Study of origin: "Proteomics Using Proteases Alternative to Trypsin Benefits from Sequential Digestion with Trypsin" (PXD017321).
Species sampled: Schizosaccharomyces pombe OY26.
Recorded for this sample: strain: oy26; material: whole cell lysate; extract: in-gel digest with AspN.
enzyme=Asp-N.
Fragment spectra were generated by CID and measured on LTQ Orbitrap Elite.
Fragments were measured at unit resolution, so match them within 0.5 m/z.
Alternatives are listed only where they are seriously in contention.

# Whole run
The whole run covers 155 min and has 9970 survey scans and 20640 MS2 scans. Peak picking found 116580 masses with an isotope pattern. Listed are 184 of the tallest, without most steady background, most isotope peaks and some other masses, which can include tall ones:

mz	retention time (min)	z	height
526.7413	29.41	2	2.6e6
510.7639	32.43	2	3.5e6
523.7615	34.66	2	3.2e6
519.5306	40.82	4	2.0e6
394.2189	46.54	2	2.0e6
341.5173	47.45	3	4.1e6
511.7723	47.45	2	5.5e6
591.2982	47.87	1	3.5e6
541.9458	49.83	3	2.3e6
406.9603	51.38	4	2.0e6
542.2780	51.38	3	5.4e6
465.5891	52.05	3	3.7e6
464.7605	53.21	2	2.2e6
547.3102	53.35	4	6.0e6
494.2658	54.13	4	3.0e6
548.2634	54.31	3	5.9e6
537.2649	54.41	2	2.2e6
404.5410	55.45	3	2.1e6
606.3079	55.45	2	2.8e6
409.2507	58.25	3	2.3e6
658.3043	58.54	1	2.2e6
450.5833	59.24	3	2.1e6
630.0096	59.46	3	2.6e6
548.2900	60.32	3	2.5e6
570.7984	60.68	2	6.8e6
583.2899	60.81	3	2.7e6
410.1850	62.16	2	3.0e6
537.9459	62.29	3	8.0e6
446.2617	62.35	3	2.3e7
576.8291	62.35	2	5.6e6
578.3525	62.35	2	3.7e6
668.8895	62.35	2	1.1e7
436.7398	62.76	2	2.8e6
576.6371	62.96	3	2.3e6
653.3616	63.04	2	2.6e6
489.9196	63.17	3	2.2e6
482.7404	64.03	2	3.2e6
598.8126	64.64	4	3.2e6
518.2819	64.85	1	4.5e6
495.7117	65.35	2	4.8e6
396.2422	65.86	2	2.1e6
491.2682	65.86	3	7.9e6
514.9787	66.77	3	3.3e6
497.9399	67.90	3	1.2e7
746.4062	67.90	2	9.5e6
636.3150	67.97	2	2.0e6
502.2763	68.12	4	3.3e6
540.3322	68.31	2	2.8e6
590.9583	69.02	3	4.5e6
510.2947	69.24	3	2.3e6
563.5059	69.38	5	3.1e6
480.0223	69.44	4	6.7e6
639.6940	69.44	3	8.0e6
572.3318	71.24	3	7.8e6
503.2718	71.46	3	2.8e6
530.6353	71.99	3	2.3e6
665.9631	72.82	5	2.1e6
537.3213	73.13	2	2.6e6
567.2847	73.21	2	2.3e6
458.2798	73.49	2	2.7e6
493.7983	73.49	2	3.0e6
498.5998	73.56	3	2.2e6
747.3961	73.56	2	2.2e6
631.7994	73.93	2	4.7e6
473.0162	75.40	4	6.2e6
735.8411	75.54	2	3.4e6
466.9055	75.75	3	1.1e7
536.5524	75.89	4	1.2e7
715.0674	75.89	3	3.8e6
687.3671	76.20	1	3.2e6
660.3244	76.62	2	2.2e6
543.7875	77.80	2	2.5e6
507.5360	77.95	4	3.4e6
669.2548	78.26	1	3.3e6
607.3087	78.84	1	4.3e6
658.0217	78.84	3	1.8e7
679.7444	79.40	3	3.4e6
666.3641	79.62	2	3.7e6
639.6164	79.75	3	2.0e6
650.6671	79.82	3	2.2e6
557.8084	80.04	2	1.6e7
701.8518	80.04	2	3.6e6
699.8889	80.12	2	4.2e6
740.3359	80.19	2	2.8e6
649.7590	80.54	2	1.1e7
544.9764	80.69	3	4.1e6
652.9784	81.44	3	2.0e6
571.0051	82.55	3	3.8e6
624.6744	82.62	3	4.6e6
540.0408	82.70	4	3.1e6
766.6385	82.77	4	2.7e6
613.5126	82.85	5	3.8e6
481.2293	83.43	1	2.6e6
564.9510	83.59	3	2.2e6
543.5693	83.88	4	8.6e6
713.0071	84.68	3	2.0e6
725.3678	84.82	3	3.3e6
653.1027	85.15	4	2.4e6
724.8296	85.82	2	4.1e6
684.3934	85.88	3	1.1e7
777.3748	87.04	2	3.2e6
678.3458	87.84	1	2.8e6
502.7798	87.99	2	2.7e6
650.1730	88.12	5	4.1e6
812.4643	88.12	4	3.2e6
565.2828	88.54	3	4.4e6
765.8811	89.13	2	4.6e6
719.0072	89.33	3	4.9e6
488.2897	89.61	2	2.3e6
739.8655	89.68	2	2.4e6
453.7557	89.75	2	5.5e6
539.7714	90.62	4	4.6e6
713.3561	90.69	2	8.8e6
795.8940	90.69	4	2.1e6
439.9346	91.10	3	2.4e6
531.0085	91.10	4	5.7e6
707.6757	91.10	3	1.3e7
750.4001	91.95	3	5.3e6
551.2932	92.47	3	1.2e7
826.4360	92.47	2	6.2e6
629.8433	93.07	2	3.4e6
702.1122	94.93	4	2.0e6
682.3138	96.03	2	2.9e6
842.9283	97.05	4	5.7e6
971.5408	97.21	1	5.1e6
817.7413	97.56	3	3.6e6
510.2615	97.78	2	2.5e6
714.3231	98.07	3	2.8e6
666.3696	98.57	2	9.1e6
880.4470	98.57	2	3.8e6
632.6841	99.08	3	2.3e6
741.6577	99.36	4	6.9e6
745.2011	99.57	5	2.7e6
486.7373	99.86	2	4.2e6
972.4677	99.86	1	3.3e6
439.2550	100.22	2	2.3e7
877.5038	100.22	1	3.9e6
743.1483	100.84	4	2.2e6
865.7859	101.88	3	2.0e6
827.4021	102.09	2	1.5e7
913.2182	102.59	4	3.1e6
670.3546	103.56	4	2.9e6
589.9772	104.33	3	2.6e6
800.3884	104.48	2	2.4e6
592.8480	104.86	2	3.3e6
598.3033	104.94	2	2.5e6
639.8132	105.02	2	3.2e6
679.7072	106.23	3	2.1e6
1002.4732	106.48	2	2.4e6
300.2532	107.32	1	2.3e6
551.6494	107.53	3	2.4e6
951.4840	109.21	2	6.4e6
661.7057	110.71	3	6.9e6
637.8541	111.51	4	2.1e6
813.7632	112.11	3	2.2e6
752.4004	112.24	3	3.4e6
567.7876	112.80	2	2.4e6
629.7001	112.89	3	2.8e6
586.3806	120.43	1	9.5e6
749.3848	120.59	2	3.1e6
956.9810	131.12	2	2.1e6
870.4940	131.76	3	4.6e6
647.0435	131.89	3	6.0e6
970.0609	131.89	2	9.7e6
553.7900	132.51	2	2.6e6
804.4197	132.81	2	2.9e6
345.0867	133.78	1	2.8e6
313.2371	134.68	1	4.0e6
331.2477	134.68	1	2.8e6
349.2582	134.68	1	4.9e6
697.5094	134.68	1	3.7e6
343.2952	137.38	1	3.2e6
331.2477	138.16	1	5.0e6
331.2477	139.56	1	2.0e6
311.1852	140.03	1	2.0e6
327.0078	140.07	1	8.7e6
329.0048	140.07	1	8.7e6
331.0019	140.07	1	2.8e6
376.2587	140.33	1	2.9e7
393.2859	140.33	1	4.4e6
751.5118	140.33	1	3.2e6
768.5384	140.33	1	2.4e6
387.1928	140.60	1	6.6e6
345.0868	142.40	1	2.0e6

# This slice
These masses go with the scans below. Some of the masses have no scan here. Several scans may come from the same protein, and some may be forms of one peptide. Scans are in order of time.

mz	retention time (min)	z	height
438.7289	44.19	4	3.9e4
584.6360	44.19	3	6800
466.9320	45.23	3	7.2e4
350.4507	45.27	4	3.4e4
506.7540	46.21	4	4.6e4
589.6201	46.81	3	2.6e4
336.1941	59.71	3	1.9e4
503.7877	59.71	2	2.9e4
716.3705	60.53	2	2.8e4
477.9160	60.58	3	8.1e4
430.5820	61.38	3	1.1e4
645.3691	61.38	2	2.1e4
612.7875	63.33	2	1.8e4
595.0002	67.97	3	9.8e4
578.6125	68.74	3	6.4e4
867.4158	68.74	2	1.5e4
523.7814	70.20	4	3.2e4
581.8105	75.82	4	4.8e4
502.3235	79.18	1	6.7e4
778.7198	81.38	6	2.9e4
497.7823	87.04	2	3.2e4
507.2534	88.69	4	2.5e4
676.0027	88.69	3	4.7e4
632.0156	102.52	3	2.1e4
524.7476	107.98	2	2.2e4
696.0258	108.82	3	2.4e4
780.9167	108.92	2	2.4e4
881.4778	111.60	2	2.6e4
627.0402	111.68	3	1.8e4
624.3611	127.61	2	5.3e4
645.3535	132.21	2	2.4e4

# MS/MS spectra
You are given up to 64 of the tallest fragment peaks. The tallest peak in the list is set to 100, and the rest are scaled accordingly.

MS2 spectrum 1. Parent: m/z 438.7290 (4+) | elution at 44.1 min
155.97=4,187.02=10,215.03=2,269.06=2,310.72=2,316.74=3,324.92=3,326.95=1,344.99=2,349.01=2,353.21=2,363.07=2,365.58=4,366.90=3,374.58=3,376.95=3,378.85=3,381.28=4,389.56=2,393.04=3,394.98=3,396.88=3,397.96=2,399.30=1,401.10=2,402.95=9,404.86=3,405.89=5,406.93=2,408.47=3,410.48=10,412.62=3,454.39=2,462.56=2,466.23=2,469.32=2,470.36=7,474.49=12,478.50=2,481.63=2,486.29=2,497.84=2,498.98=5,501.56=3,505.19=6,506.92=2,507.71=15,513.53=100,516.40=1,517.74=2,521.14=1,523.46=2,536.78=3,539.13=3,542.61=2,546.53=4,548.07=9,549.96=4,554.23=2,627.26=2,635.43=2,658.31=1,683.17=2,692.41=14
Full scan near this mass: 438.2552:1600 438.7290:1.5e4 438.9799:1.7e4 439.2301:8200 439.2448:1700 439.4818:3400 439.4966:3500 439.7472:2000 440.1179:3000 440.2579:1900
Matched peaks: 513.53 is y13^3 | 507.71 is y13-18^3 or y13-17^3 | 474.49 is y8^2 | 187.02 is a2 | 548.07 is y9^2 | 402.95 is b7^2 | 155.97 is y1 | 215.03 is b2
Assignment: DVERGTFSQRHAVLH
Conf.: confident, 99%

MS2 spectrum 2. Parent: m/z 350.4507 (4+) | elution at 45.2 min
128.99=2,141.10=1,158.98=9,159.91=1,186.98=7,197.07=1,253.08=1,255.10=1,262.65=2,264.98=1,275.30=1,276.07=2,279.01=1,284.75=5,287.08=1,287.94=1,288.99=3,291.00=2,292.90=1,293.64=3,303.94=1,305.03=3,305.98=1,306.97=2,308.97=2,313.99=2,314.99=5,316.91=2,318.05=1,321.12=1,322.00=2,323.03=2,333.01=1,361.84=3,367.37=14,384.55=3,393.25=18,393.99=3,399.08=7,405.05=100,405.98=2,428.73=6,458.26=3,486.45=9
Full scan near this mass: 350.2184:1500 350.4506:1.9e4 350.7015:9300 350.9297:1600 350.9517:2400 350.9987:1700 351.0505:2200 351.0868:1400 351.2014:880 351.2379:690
Matched peaks: 486.45 is y9^2 or b9^2
Assignment: DALKSVNSRVPGR
Conf.: confident, 99%

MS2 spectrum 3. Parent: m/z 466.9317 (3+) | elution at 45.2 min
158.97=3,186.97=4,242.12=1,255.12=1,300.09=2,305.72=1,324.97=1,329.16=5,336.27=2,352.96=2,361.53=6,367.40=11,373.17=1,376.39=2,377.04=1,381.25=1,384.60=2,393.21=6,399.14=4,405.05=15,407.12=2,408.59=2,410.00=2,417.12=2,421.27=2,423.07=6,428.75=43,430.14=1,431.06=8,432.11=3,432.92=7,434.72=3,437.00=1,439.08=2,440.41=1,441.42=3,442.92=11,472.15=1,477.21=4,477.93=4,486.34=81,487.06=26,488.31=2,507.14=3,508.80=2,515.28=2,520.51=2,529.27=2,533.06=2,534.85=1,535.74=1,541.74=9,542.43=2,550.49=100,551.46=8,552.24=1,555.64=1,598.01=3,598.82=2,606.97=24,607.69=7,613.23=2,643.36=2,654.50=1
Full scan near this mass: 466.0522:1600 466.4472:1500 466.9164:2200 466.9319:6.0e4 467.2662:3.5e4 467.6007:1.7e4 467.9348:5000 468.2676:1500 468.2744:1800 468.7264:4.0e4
Matched peaks: 550.49 is y10^2 | 486.34 is y9^2 or b9^2 | 428.75 is y12^3 | 606.97 is y11^2 | 405.05 is y11^3 | 367.40 is y10^3 | 442.92 is y8^2 | 541.74 is y10-17^2 or y10-18^2 | 393.21 is y7^2 | 329.16 is y3 | 186.97 is b2 | 158.97 is a2 | 336.27 is y6^2
Assignment: DALKSVNSRVPGR
Conf.: confident, 99%

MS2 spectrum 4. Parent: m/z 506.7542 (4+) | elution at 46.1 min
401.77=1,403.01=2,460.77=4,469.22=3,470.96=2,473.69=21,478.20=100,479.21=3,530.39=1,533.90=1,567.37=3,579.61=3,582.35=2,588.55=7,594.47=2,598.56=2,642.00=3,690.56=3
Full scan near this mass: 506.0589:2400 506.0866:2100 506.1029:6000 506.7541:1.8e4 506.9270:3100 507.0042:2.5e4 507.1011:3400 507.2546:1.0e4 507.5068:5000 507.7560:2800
Matched peaks: 642.00 is y10^2 | 690.56 is y11^2
Assignment: DPREFPSEEKLQRQHQ
Conf.: fairly confident, 90%

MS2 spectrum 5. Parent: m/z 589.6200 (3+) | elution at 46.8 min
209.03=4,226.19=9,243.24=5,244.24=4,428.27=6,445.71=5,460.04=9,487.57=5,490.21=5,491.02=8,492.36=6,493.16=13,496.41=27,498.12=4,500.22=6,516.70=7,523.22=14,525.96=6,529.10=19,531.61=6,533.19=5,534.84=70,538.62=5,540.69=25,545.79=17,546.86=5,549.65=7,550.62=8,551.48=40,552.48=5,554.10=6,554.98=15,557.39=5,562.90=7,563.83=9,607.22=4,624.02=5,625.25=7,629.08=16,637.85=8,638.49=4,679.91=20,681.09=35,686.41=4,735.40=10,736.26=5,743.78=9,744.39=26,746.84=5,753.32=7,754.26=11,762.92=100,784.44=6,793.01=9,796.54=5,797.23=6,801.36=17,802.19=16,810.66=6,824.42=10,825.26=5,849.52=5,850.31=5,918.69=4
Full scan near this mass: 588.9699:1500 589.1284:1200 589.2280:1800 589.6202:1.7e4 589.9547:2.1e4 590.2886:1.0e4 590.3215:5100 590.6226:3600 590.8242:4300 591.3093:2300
Matched peaks: 534.84 is b13^3 | 551.48 is y13^3 | 681.09 is y11^2 | 496.41 is b12^3 | 801.36 is b13^2 | 545.79 is y9^2 | 629.08 is b10-18^2 | 493.16 is y4 | 735.40 is y6 | 743.78 is b12^2 | 226.19 is b2-18 | 460.04 is b7^2 | 637.85 is b10^2 | 624.02 is y10^2 | 849.52 is y7 | 736.26 is y6 13C | 607.22 is y5 | 686.41 is b11^2
Assignment: DKYNRQINKNPDDF
Conf.: confident, 99%

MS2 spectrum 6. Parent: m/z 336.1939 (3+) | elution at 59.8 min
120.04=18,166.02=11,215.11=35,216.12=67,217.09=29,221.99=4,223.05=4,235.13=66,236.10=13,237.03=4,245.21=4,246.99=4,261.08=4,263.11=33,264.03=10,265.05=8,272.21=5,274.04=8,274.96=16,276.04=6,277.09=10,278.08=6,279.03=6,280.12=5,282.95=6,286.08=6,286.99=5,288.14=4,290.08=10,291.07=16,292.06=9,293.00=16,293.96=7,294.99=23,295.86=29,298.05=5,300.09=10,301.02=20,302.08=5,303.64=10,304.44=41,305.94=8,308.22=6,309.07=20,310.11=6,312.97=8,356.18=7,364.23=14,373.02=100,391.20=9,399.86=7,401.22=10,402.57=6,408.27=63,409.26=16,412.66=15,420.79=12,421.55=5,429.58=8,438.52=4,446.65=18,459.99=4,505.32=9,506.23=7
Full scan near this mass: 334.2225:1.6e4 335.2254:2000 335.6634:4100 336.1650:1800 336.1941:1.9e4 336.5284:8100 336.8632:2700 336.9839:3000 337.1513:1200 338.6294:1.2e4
Matched peaks: 373.02 is y6^2 | 235.13 is a2 | 263.11 is b2 | 309.07 is y5^2 | 120.04 is immonium F | 446.65 is y7^2 | 401.22 is y3 | 303.64 is b5^2 | 391.20 is b3
Assignment: DFKSQRLL
Conf.: confident, 99%

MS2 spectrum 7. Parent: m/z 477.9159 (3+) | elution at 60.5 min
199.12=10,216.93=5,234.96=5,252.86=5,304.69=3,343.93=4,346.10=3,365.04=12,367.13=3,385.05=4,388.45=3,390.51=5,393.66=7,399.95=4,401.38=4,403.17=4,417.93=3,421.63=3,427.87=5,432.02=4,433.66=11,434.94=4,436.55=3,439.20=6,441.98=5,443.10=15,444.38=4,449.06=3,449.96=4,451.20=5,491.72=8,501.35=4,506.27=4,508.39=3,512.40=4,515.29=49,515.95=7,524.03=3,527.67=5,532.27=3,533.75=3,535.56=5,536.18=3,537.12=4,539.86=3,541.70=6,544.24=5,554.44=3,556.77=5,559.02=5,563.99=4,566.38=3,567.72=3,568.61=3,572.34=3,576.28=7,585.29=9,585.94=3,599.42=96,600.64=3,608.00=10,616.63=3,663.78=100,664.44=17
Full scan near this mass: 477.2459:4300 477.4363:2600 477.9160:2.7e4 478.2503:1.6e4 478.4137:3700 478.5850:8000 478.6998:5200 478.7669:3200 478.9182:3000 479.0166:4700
Matched peaks: 663.78 is b11^2 | 599.42 is b10^2 | 515.29 is b8^2 | 443.10 is b11^3 or b7-17^2 | 585.29 is y10^2 | 403.17 is y4
Assignment: DFNIRRVQPAES
Conf.: confident, 99%

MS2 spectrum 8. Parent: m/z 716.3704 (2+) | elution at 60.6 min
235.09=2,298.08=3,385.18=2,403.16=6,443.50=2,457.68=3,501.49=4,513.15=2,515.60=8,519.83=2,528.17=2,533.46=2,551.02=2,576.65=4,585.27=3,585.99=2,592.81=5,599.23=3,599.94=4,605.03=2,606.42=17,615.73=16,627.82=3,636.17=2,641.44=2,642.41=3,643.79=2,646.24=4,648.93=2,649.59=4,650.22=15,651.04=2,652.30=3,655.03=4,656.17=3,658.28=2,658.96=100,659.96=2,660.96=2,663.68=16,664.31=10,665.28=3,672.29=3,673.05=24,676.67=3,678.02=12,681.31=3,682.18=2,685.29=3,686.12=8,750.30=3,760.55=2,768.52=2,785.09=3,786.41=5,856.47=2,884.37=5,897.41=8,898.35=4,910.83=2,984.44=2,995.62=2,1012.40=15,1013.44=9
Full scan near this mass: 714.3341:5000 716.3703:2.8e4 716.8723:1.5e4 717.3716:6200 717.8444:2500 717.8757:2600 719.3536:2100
Matched peaks: 658.96 is y11^2 | 1012.40 is b8-17 | 664.31 is b11^2 | 1013.44 is b8-17 13C | 403.16 is y4 | 884.37 is b7-17 | 786.41 is y7 | 646.24 is b5 | 513.15 is y5-18 | 385.18 is y4-18
Assignment: DFNIRRVQPAES
Conf.: confident, 99%

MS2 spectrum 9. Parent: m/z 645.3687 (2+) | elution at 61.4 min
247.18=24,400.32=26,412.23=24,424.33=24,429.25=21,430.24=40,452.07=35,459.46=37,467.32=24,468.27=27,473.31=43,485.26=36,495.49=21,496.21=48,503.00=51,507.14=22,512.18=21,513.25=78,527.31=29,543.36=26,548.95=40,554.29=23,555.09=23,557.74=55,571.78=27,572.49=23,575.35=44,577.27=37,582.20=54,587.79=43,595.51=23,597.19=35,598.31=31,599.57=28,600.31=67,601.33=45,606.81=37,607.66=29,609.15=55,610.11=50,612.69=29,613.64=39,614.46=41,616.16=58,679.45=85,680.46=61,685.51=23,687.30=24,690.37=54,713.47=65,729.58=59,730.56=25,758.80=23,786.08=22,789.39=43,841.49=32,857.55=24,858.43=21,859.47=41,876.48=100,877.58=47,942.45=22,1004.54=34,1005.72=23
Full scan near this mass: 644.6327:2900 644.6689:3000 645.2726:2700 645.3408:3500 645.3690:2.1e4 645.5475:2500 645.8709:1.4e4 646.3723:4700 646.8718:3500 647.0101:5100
Matched peaks: 876.48 is y8 | 600.31 is b6 | 713.47 is b7 | 690.37 is y6 | 503.00 is y9^2 | 877.58 is y8 13C | 789.39 is y7 | 587.79 is y11^2 | 577.27 is y5 | 1004.54 is y9 | 841.49 is b8 | 571.78 is b11^2 | 247.18 is y2 | 1005.72 is y9 13C | 942.45 is b9
Assignment: DAVKSVLKTTVE
Conf.: confident, 99%

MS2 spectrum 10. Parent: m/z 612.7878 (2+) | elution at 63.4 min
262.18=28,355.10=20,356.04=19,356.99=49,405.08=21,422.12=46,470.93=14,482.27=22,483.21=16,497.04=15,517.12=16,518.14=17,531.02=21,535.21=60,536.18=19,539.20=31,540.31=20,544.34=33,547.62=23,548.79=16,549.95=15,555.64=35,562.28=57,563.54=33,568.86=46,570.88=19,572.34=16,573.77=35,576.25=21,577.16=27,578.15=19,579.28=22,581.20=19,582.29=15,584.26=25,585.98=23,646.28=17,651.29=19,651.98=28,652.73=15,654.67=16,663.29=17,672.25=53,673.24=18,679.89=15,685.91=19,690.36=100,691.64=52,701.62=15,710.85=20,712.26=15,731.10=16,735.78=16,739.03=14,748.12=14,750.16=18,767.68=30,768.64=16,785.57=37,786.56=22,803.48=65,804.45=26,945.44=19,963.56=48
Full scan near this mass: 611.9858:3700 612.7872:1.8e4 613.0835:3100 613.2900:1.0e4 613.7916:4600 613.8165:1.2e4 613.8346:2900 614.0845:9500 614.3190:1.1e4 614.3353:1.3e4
Matched peaks: 690.36 is b5 | 803.48 is b6 | 535.21 is y4 | 562.28 is b4 | 963.56 is b7 | 422.12 is y3 | 262.18 is y2 | 804.45 is b6 13C | 405.08 is y3-17 | 536.18 is y4 13C | 945.44 is b7-18 | 646.28 is y5-17 | 663.29 is y5
Assignment: ERYLQLC(+57.02)NE
Conf.: confident, 99%

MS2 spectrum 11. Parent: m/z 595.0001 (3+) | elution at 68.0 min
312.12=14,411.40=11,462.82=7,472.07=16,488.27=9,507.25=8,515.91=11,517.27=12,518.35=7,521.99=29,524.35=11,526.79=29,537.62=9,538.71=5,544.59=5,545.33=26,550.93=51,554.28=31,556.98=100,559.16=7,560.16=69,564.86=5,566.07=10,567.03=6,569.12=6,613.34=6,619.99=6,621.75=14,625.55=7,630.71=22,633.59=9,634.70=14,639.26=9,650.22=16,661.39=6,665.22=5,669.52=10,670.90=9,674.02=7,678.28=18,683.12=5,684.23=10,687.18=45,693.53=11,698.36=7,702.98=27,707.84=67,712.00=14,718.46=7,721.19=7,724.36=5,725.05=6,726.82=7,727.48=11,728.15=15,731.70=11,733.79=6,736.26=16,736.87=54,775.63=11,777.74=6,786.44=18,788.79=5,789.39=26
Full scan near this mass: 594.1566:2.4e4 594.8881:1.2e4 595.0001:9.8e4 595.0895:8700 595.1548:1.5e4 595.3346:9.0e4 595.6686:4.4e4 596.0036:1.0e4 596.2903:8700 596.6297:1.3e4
Matched peaks: 556.98 is y15^3 | 560.16 is b15^3 | 707.84 is b13^2 | 736.87 is y13^2 | 687.18 is y12^2 | 312.12 is b3 | 411.40 is b4 | 524.35 is b5 | 488.27 is y8^2 | 639.26 is b12^2 | 507.25 is y4
Assignment: DPVVLGKVRAIQHYTS
Conf.: confident, 99%

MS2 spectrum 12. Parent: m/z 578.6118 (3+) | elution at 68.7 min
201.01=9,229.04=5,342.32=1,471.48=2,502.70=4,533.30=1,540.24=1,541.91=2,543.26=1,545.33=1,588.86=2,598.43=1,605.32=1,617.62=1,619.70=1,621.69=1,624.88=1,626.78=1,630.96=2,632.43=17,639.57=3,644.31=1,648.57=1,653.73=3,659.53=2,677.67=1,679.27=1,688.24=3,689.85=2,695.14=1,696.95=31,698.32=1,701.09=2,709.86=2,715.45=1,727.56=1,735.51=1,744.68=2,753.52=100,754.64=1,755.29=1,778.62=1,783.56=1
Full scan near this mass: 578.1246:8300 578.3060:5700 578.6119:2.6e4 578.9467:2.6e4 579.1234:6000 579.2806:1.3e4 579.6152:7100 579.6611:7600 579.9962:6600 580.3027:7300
Matched peaks: 753.52 is y13^2 | 696.95 is y12^2 | 632.43 is y11^2 | 201.01 is a2 | 229.04 is b2 | 502.70 is y13^3 | 639.57 is y5 | 744.68 is y13-18^2
Assignment: DILESSFESSKNYKS
Conf.: fairly confident, 90%

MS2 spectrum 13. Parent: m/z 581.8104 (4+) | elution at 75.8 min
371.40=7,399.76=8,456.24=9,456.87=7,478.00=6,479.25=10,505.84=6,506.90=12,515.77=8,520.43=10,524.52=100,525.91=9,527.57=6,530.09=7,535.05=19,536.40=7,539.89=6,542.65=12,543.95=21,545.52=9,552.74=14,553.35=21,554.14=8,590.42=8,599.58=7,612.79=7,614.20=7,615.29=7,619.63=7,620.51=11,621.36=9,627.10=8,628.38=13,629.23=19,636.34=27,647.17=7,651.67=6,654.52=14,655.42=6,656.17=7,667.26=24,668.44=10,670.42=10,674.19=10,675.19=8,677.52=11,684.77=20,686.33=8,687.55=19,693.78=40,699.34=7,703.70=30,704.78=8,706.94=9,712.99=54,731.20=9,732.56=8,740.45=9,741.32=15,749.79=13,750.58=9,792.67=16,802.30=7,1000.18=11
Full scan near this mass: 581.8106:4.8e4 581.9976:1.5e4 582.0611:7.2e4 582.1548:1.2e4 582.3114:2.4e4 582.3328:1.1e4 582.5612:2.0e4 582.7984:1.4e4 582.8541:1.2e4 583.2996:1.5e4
Matched peaks: 712.99 is b19^3 | 693.78 is y13^2 | 636.34 is y6-18 | 553.35 is y5 | 792.67 is b14^2 | 741.32 is y7 | 654.52 is y6 | 749.79 is y14^2 | 1000.18 is b18^2 | 614.20 is b5 | 599.58 is b10^2 | 371.40 is y7^2 | 655.42 is y6 13C
Assignment: DDVRKVLIEEGLSESTARHVA
Conf.: confident, 99%

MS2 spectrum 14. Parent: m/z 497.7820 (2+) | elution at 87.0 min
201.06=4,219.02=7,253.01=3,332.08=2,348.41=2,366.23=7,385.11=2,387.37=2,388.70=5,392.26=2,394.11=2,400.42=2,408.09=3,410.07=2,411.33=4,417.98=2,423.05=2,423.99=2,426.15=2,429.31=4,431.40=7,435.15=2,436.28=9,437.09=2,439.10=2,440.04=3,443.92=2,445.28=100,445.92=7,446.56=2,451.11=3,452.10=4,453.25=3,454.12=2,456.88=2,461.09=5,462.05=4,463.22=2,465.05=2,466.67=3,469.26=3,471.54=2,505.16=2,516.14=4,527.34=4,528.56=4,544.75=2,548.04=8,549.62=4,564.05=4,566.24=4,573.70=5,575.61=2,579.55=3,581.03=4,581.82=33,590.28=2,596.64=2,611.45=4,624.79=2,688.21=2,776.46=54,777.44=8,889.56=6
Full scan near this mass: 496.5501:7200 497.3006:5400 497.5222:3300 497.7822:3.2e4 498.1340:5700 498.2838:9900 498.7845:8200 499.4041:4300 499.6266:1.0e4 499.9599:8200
Matched peaks: 445.28 is b8^2 | 776.46 is b7 | 436.28 is b8-18^2 | 777.44 is b7 13C | 366.23 is b3 | 889.56 is b8 | 566.24 is b5 | 429.31 is y4 | 411.33 is y4-18 | 611.45 is y6-18
Assignment: DHILSPILS
Conf.: confident, 99%

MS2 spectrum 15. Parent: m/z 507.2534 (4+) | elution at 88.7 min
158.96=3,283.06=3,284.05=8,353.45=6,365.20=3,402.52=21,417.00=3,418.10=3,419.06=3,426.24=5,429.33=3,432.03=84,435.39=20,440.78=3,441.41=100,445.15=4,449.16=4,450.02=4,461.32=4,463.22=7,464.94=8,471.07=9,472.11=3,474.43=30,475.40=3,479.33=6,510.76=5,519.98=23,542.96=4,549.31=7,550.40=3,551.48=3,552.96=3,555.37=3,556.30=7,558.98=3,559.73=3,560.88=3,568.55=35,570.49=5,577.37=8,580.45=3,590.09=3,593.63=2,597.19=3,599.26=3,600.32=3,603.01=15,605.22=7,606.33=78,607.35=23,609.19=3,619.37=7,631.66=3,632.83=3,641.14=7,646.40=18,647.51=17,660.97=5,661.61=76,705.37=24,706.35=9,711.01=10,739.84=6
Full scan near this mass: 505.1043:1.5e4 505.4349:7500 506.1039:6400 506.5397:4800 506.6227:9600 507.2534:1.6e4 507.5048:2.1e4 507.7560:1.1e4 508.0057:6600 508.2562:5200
Matched peaks: 441.41 is b10^3 | 606.33 is y6 | 661.61 is b10^2 | 568.55 is b9^2 | 474.43 is b11^3 | 705.37 is y7 | 519.98 is b8^2 | 607.35 is y6 13C | 711.01 is b11^2 | 549.31 is y5 | 550.40 is y5 13C
Assignment: DHREWLSNPWVGFASPK
Conf.: confident, 99%

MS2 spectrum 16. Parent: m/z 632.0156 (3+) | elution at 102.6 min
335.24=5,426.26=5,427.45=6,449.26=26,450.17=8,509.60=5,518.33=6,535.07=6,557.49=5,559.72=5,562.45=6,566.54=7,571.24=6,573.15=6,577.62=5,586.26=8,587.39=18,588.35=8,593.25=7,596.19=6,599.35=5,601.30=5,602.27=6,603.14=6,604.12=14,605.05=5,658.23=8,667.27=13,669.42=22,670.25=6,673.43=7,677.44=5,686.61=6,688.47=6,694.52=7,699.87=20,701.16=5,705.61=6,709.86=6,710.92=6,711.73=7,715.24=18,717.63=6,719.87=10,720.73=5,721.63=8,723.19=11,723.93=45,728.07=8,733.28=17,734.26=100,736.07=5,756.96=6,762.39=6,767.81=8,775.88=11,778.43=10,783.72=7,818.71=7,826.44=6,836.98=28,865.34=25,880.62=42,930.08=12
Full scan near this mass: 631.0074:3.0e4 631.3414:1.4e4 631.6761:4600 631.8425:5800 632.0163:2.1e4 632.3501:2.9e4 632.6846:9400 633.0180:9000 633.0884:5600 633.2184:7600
Matched peaks: 449.26 is y4 | 865.34 is b16^2 | 667.27 is b12^2 | 450.17 is y4 13C | 586.26 is b5 | 826.44 is y7 | 562.45 is y5
Assignment: DTLKQIGKALYTLPEGF
Conf.: fairly confident, 90%

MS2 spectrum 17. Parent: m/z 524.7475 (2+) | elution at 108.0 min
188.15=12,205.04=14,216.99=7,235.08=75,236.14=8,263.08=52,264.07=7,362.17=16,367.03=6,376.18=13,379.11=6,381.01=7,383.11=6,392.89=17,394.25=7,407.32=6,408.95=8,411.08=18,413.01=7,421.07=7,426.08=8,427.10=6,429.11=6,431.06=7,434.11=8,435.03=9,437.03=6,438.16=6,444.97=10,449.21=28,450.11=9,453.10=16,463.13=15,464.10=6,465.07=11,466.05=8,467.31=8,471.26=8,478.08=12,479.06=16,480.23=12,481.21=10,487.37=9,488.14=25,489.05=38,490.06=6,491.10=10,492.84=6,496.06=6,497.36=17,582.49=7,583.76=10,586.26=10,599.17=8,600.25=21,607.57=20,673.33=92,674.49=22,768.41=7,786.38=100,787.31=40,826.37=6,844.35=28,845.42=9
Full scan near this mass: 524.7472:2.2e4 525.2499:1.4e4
Matched peaks: 786.38 is y6 | 673.33 is y5 | 235.08 is a2 | 263.08 is b2 | 787.31 is y6 13C | 844.35 is b7 | 449.21 is y3 | 674.49 is y5 13C | 600.25 is b5 | 463.13 is b4 | 205.04 is y1 | 376.18 is b3 | 586.26 is y4 | 845.42 is b7 13C | 450.11 is y3 13C | 467.31 is y7^2 | 768.41 is y6-18 | 826.37 is b7-18 | 464.10 is b4 13C
Assignment: DFLSHPFW
Conf.: confident, 99%

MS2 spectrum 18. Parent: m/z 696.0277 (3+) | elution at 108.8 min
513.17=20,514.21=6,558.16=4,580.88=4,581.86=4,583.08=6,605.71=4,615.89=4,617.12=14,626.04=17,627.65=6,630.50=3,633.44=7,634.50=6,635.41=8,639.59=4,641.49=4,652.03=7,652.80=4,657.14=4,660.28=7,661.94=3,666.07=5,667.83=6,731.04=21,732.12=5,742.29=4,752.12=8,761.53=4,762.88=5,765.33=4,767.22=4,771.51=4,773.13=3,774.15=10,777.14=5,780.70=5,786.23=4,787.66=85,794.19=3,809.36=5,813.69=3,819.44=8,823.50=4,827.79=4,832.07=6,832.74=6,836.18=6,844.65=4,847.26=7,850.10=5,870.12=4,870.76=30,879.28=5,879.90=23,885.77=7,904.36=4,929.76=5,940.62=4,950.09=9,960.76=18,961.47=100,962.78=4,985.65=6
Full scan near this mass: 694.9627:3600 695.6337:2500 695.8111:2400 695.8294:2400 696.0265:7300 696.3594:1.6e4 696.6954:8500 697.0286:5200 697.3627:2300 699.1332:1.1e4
Matched peaks: 961.47 is b16^2 | 787.66 is b13^2 | 879.90 is b15^2 | 731.04 is b12^2 | 513.17 is y4 | 626.04 is y5 | 514.21 is y4 13C
Assignment: DIPFQKRDAEFILPSYF
Conf.: confident, 99%

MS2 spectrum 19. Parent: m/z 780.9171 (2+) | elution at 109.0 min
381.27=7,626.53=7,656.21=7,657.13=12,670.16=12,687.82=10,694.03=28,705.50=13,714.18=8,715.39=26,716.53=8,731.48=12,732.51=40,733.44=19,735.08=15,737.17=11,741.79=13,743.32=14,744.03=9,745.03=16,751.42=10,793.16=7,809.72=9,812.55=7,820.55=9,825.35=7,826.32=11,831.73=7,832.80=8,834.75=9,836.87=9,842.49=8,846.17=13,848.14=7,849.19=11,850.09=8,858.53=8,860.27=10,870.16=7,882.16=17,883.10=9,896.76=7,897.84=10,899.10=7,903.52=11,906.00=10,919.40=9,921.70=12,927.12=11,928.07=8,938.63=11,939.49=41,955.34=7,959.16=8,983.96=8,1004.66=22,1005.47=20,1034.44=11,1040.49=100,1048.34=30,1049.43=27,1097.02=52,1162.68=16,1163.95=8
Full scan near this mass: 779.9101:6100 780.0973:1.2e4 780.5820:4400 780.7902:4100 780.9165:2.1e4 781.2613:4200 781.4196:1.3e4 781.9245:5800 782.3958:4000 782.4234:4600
Matched peaks: 1162.68 is y9 | 921.70 is y7 | 903.52 is y7-18 | 751.42 is b7-18 | 381.27 is b4-18
Assignment: DPSVLQEYLLIDR
Conf.: leaning, 70%

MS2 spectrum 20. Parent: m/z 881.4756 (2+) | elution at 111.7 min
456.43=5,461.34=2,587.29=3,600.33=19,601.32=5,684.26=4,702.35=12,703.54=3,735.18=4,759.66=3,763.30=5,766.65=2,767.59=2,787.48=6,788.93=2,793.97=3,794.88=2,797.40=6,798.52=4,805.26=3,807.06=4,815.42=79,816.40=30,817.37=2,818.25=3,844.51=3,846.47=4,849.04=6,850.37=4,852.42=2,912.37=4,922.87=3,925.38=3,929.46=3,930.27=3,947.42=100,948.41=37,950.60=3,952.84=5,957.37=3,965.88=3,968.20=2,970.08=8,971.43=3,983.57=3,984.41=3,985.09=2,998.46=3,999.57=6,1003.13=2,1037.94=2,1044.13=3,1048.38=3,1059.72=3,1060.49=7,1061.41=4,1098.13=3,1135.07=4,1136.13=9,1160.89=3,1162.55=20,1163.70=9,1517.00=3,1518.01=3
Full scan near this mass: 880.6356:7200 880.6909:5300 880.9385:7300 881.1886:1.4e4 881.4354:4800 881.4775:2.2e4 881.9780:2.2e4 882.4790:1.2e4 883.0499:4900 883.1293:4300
Matched peaks: 947.42 is y9 | 815.42 is b7 | 948.41 is y9 13C | 816.40 is b7 13C | 1162.55 is b10 | 600.33 is y6 | 702.35 is b6 | 1163.70 is b10 13C | 1060.49 is y10 | 797.40 is b7-18 | 999.57 is b9 | 787.48 is a7 | 763.30 is y7 | 601.32 is y6 13C | 850.37 is y8 | 1061.41 is y10 13C | 684.26 is b6-18 | 912.37 is b8 | 703.54 is b6 13C | 929.46 is y9-18
Assignment: DLMTKILPSYPTGVNI
Conf.: confident, 99%

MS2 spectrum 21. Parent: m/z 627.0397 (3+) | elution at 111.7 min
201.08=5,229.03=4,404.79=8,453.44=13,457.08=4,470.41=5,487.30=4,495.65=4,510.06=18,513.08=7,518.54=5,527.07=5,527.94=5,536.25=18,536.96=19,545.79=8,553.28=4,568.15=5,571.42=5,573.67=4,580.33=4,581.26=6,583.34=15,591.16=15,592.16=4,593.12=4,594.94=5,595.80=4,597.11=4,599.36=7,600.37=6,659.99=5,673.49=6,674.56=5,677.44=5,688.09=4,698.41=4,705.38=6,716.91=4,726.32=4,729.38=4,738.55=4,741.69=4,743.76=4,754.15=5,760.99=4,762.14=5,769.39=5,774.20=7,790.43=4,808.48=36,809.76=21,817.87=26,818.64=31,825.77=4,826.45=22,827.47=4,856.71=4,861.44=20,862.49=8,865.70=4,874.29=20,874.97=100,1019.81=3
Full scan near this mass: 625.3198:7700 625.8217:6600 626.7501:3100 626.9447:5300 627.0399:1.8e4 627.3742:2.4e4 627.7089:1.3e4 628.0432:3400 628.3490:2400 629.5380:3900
Matched peaks: 874.97 is b15^2 | 808.48 is b7 | 817.87 is b14^2 | 826.45 is y14^2 | 861.44 is y7 | 510.06 is b9^2 | 536.25 is y9^2 | 583.34 is b5 | 453.44 is b8^2 | 404.79 is b7^2 | 862.49 is y7 13C | 705.38 is y12^2 | 673.49 is y5 | 769.39 is y13^2 | 201.08 is a2 | 229.03 is b2 | 553.28 is b10^2 | 487.30 is y4 | 790.43 is b7-18
Assignment: DILKLPQPISTWNKLL
Conf.: confident, 99%

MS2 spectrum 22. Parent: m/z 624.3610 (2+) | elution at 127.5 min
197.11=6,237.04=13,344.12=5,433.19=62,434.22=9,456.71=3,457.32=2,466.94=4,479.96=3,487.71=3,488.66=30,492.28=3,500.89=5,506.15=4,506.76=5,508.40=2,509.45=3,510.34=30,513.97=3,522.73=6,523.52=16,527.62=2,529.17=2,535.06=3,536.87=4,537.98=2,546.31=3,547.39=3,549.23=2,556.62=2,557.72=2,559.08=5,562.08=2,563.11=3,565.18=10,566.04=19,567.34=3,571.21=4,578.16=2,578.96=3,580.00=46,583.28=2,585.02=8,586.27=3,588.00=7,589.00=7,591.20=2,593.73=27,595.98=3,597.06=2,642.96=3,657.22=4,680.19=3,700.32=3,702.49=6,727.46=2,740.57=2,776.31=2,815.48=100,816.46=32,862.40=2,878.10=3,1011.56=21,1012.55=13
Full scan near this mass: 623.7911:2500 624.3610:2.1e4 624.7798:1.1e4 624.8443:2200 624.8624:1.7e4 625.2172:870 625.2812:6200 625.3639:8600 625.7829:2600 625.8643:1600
Matched peaks: 815.48 is y7 | 433.19 is y4 or b4 | 580.00 is b10^2 | 816.46 is y7 13C | 1011.56 is b9 | 237.04 is y2 | 1012.55 is b9 13C | 702.49 is b6 | 546.31 is y5
Assignment: DGFLRLLPVFA
Conf.: confident, 99%

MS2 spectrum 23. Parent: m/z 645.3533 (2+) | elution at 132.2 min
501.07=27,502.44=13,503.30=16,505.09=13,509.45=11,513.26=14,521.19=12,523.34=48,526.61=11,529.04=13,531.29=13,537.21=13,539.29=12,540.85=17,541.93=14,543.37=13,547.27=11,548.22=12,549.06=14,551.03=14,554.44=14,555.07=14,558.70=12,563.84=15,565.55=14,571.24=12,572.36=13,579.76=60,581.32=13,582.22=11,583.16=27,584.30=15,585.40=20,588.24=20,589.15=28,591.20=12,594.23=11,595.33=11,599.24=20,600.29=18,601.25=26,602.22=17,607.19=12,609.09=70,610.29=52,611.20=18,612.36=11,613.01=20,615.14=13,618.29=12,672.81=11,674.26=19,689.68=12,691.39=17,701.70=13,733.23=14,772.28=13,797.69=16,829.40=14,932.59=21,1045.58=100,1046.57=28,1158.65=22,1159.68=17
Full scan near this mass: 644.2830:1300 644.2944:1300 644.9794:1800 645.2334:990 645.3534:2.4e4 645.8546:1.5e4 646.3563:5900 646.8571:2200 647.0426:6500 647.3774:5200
Matched peaks: 1045.58 is b9 | 1046.57 is b9 13C | 1158.65 is b10 | 932.59 is b8 | 1159.68 is b10 13C | 521.19 is y4
Assignment: DPSVLQEYLLI
Conf.: tentative, 45%
Close rivals: TKSGSGSQQALLI (doubtful, 5%)
The evidence is split between these peptides.

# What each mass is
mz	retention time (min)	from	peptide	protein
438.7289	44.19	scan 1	DVERGTFSQRHAVLH	kgd1
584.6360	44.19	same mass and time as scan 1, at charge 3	DVERGTFSQRHAVLH	kgd1
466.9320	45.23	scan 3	DALKSVNSRVPGR	hmg1
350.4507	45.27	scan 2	DALKSVNSRVPGR	hmg1
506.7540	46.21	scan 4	DPREFPSEEKLQRQHQ	kgd1
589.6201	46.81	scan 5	DKYNRQINKNPDDF	prp39
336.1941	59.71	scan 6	DFKSQRLL	hmg1
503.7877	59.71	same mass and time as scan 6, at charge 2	DFKSQRLL	hmg1
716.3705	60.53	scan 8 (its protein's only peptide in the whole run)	DFNIRRVQPAES	SPAC926.08c (rests on one peptide)
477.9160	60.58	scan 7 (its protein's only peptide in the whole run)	DFNIRRVQPAES	SPAC926.08c (rests on one peptide)
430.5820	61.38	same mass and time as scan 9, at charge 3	DAVKSVLKTTVE	hmg1
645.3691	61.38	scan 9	DAVKSVLKTTVE	hmg1
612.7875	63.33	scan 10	ERYLQLC(+57.02)NE	kgd1
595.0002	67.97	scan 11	DPVVLGKVRAIQHYTS	kgd1
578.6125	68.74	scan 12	DILESSFESSKNYKS	kgd1
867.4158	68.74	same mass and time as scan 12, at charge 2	DILESSFESSKNYKS	kgd1
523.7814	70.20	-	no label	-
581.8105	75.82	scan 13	DDVRKVLIEEGLSESTARHVA	hmg1
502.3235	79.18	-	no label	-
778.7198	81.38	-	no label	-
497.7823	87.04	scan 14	DHILSPILS	SPAC3H1.02c
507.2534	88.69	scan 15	DHREWLSNPWVGFASPK	kgd1
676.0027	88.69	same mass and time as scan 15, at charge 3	DHREWLSNPWVGFASPK	kgd1
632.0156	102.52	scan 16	DTLKQIGKALYTLPEGF	kgd1
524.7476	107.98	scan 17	DFLSHPFW	prp39
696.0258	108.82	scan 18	DIPFQKRDAEFILPSYF	SPAC3H1.02c
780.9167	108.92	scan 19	DPSVLQEYLLIDR (uncertain)	prp39, if the peptide is right
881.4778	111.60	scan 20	DLMTKILPSYPTGVNI	kgd1
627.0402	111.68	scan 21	DILKLPQPISTWNKLL	SPAC3H1.02c
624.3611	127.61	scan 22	DGFLRLLPVFA	SPAC3H1.02c
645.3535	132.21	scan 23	DPSVLQEYLLI (only a guess)	prp39, if the peptide is right

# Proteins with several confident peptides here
- Scans 1, 4, 10, 11, 12, 15, 16 and 20: 8 peptides of 2-oxoglutarate dehydrogenase, mitochondrial (kgd1, O74378). These scans cover residues 373-388, 557-621, 670-684 and 788-812 of its 1009 residues.
- Scans 2, 3, 6, 9 and 13: 4 peptides of 3-hydroxy-3-methylglutaryl-coenzyme A reductase (hmg1, Q10283). These scans cover residues 376-396, 461-468, 870-881 and 1041-1053 of its 1053 residues.
- Scans 5 and 17: 2 peptides of Pre-mRNA-processing factor 39 (prp39, O74970). These scans cover residues 15-28 and 140-147 of its 612 residues. Scans 19 and 23 may belong here too.
- Scans 14, 18, 21 and 22: 4 peptides of Uncharacterized protein C3H1.02c (SPAC3H1.02c, Q10068). These scans cover residues 110-129, 684-700 and 761-776 of its 1036 residues.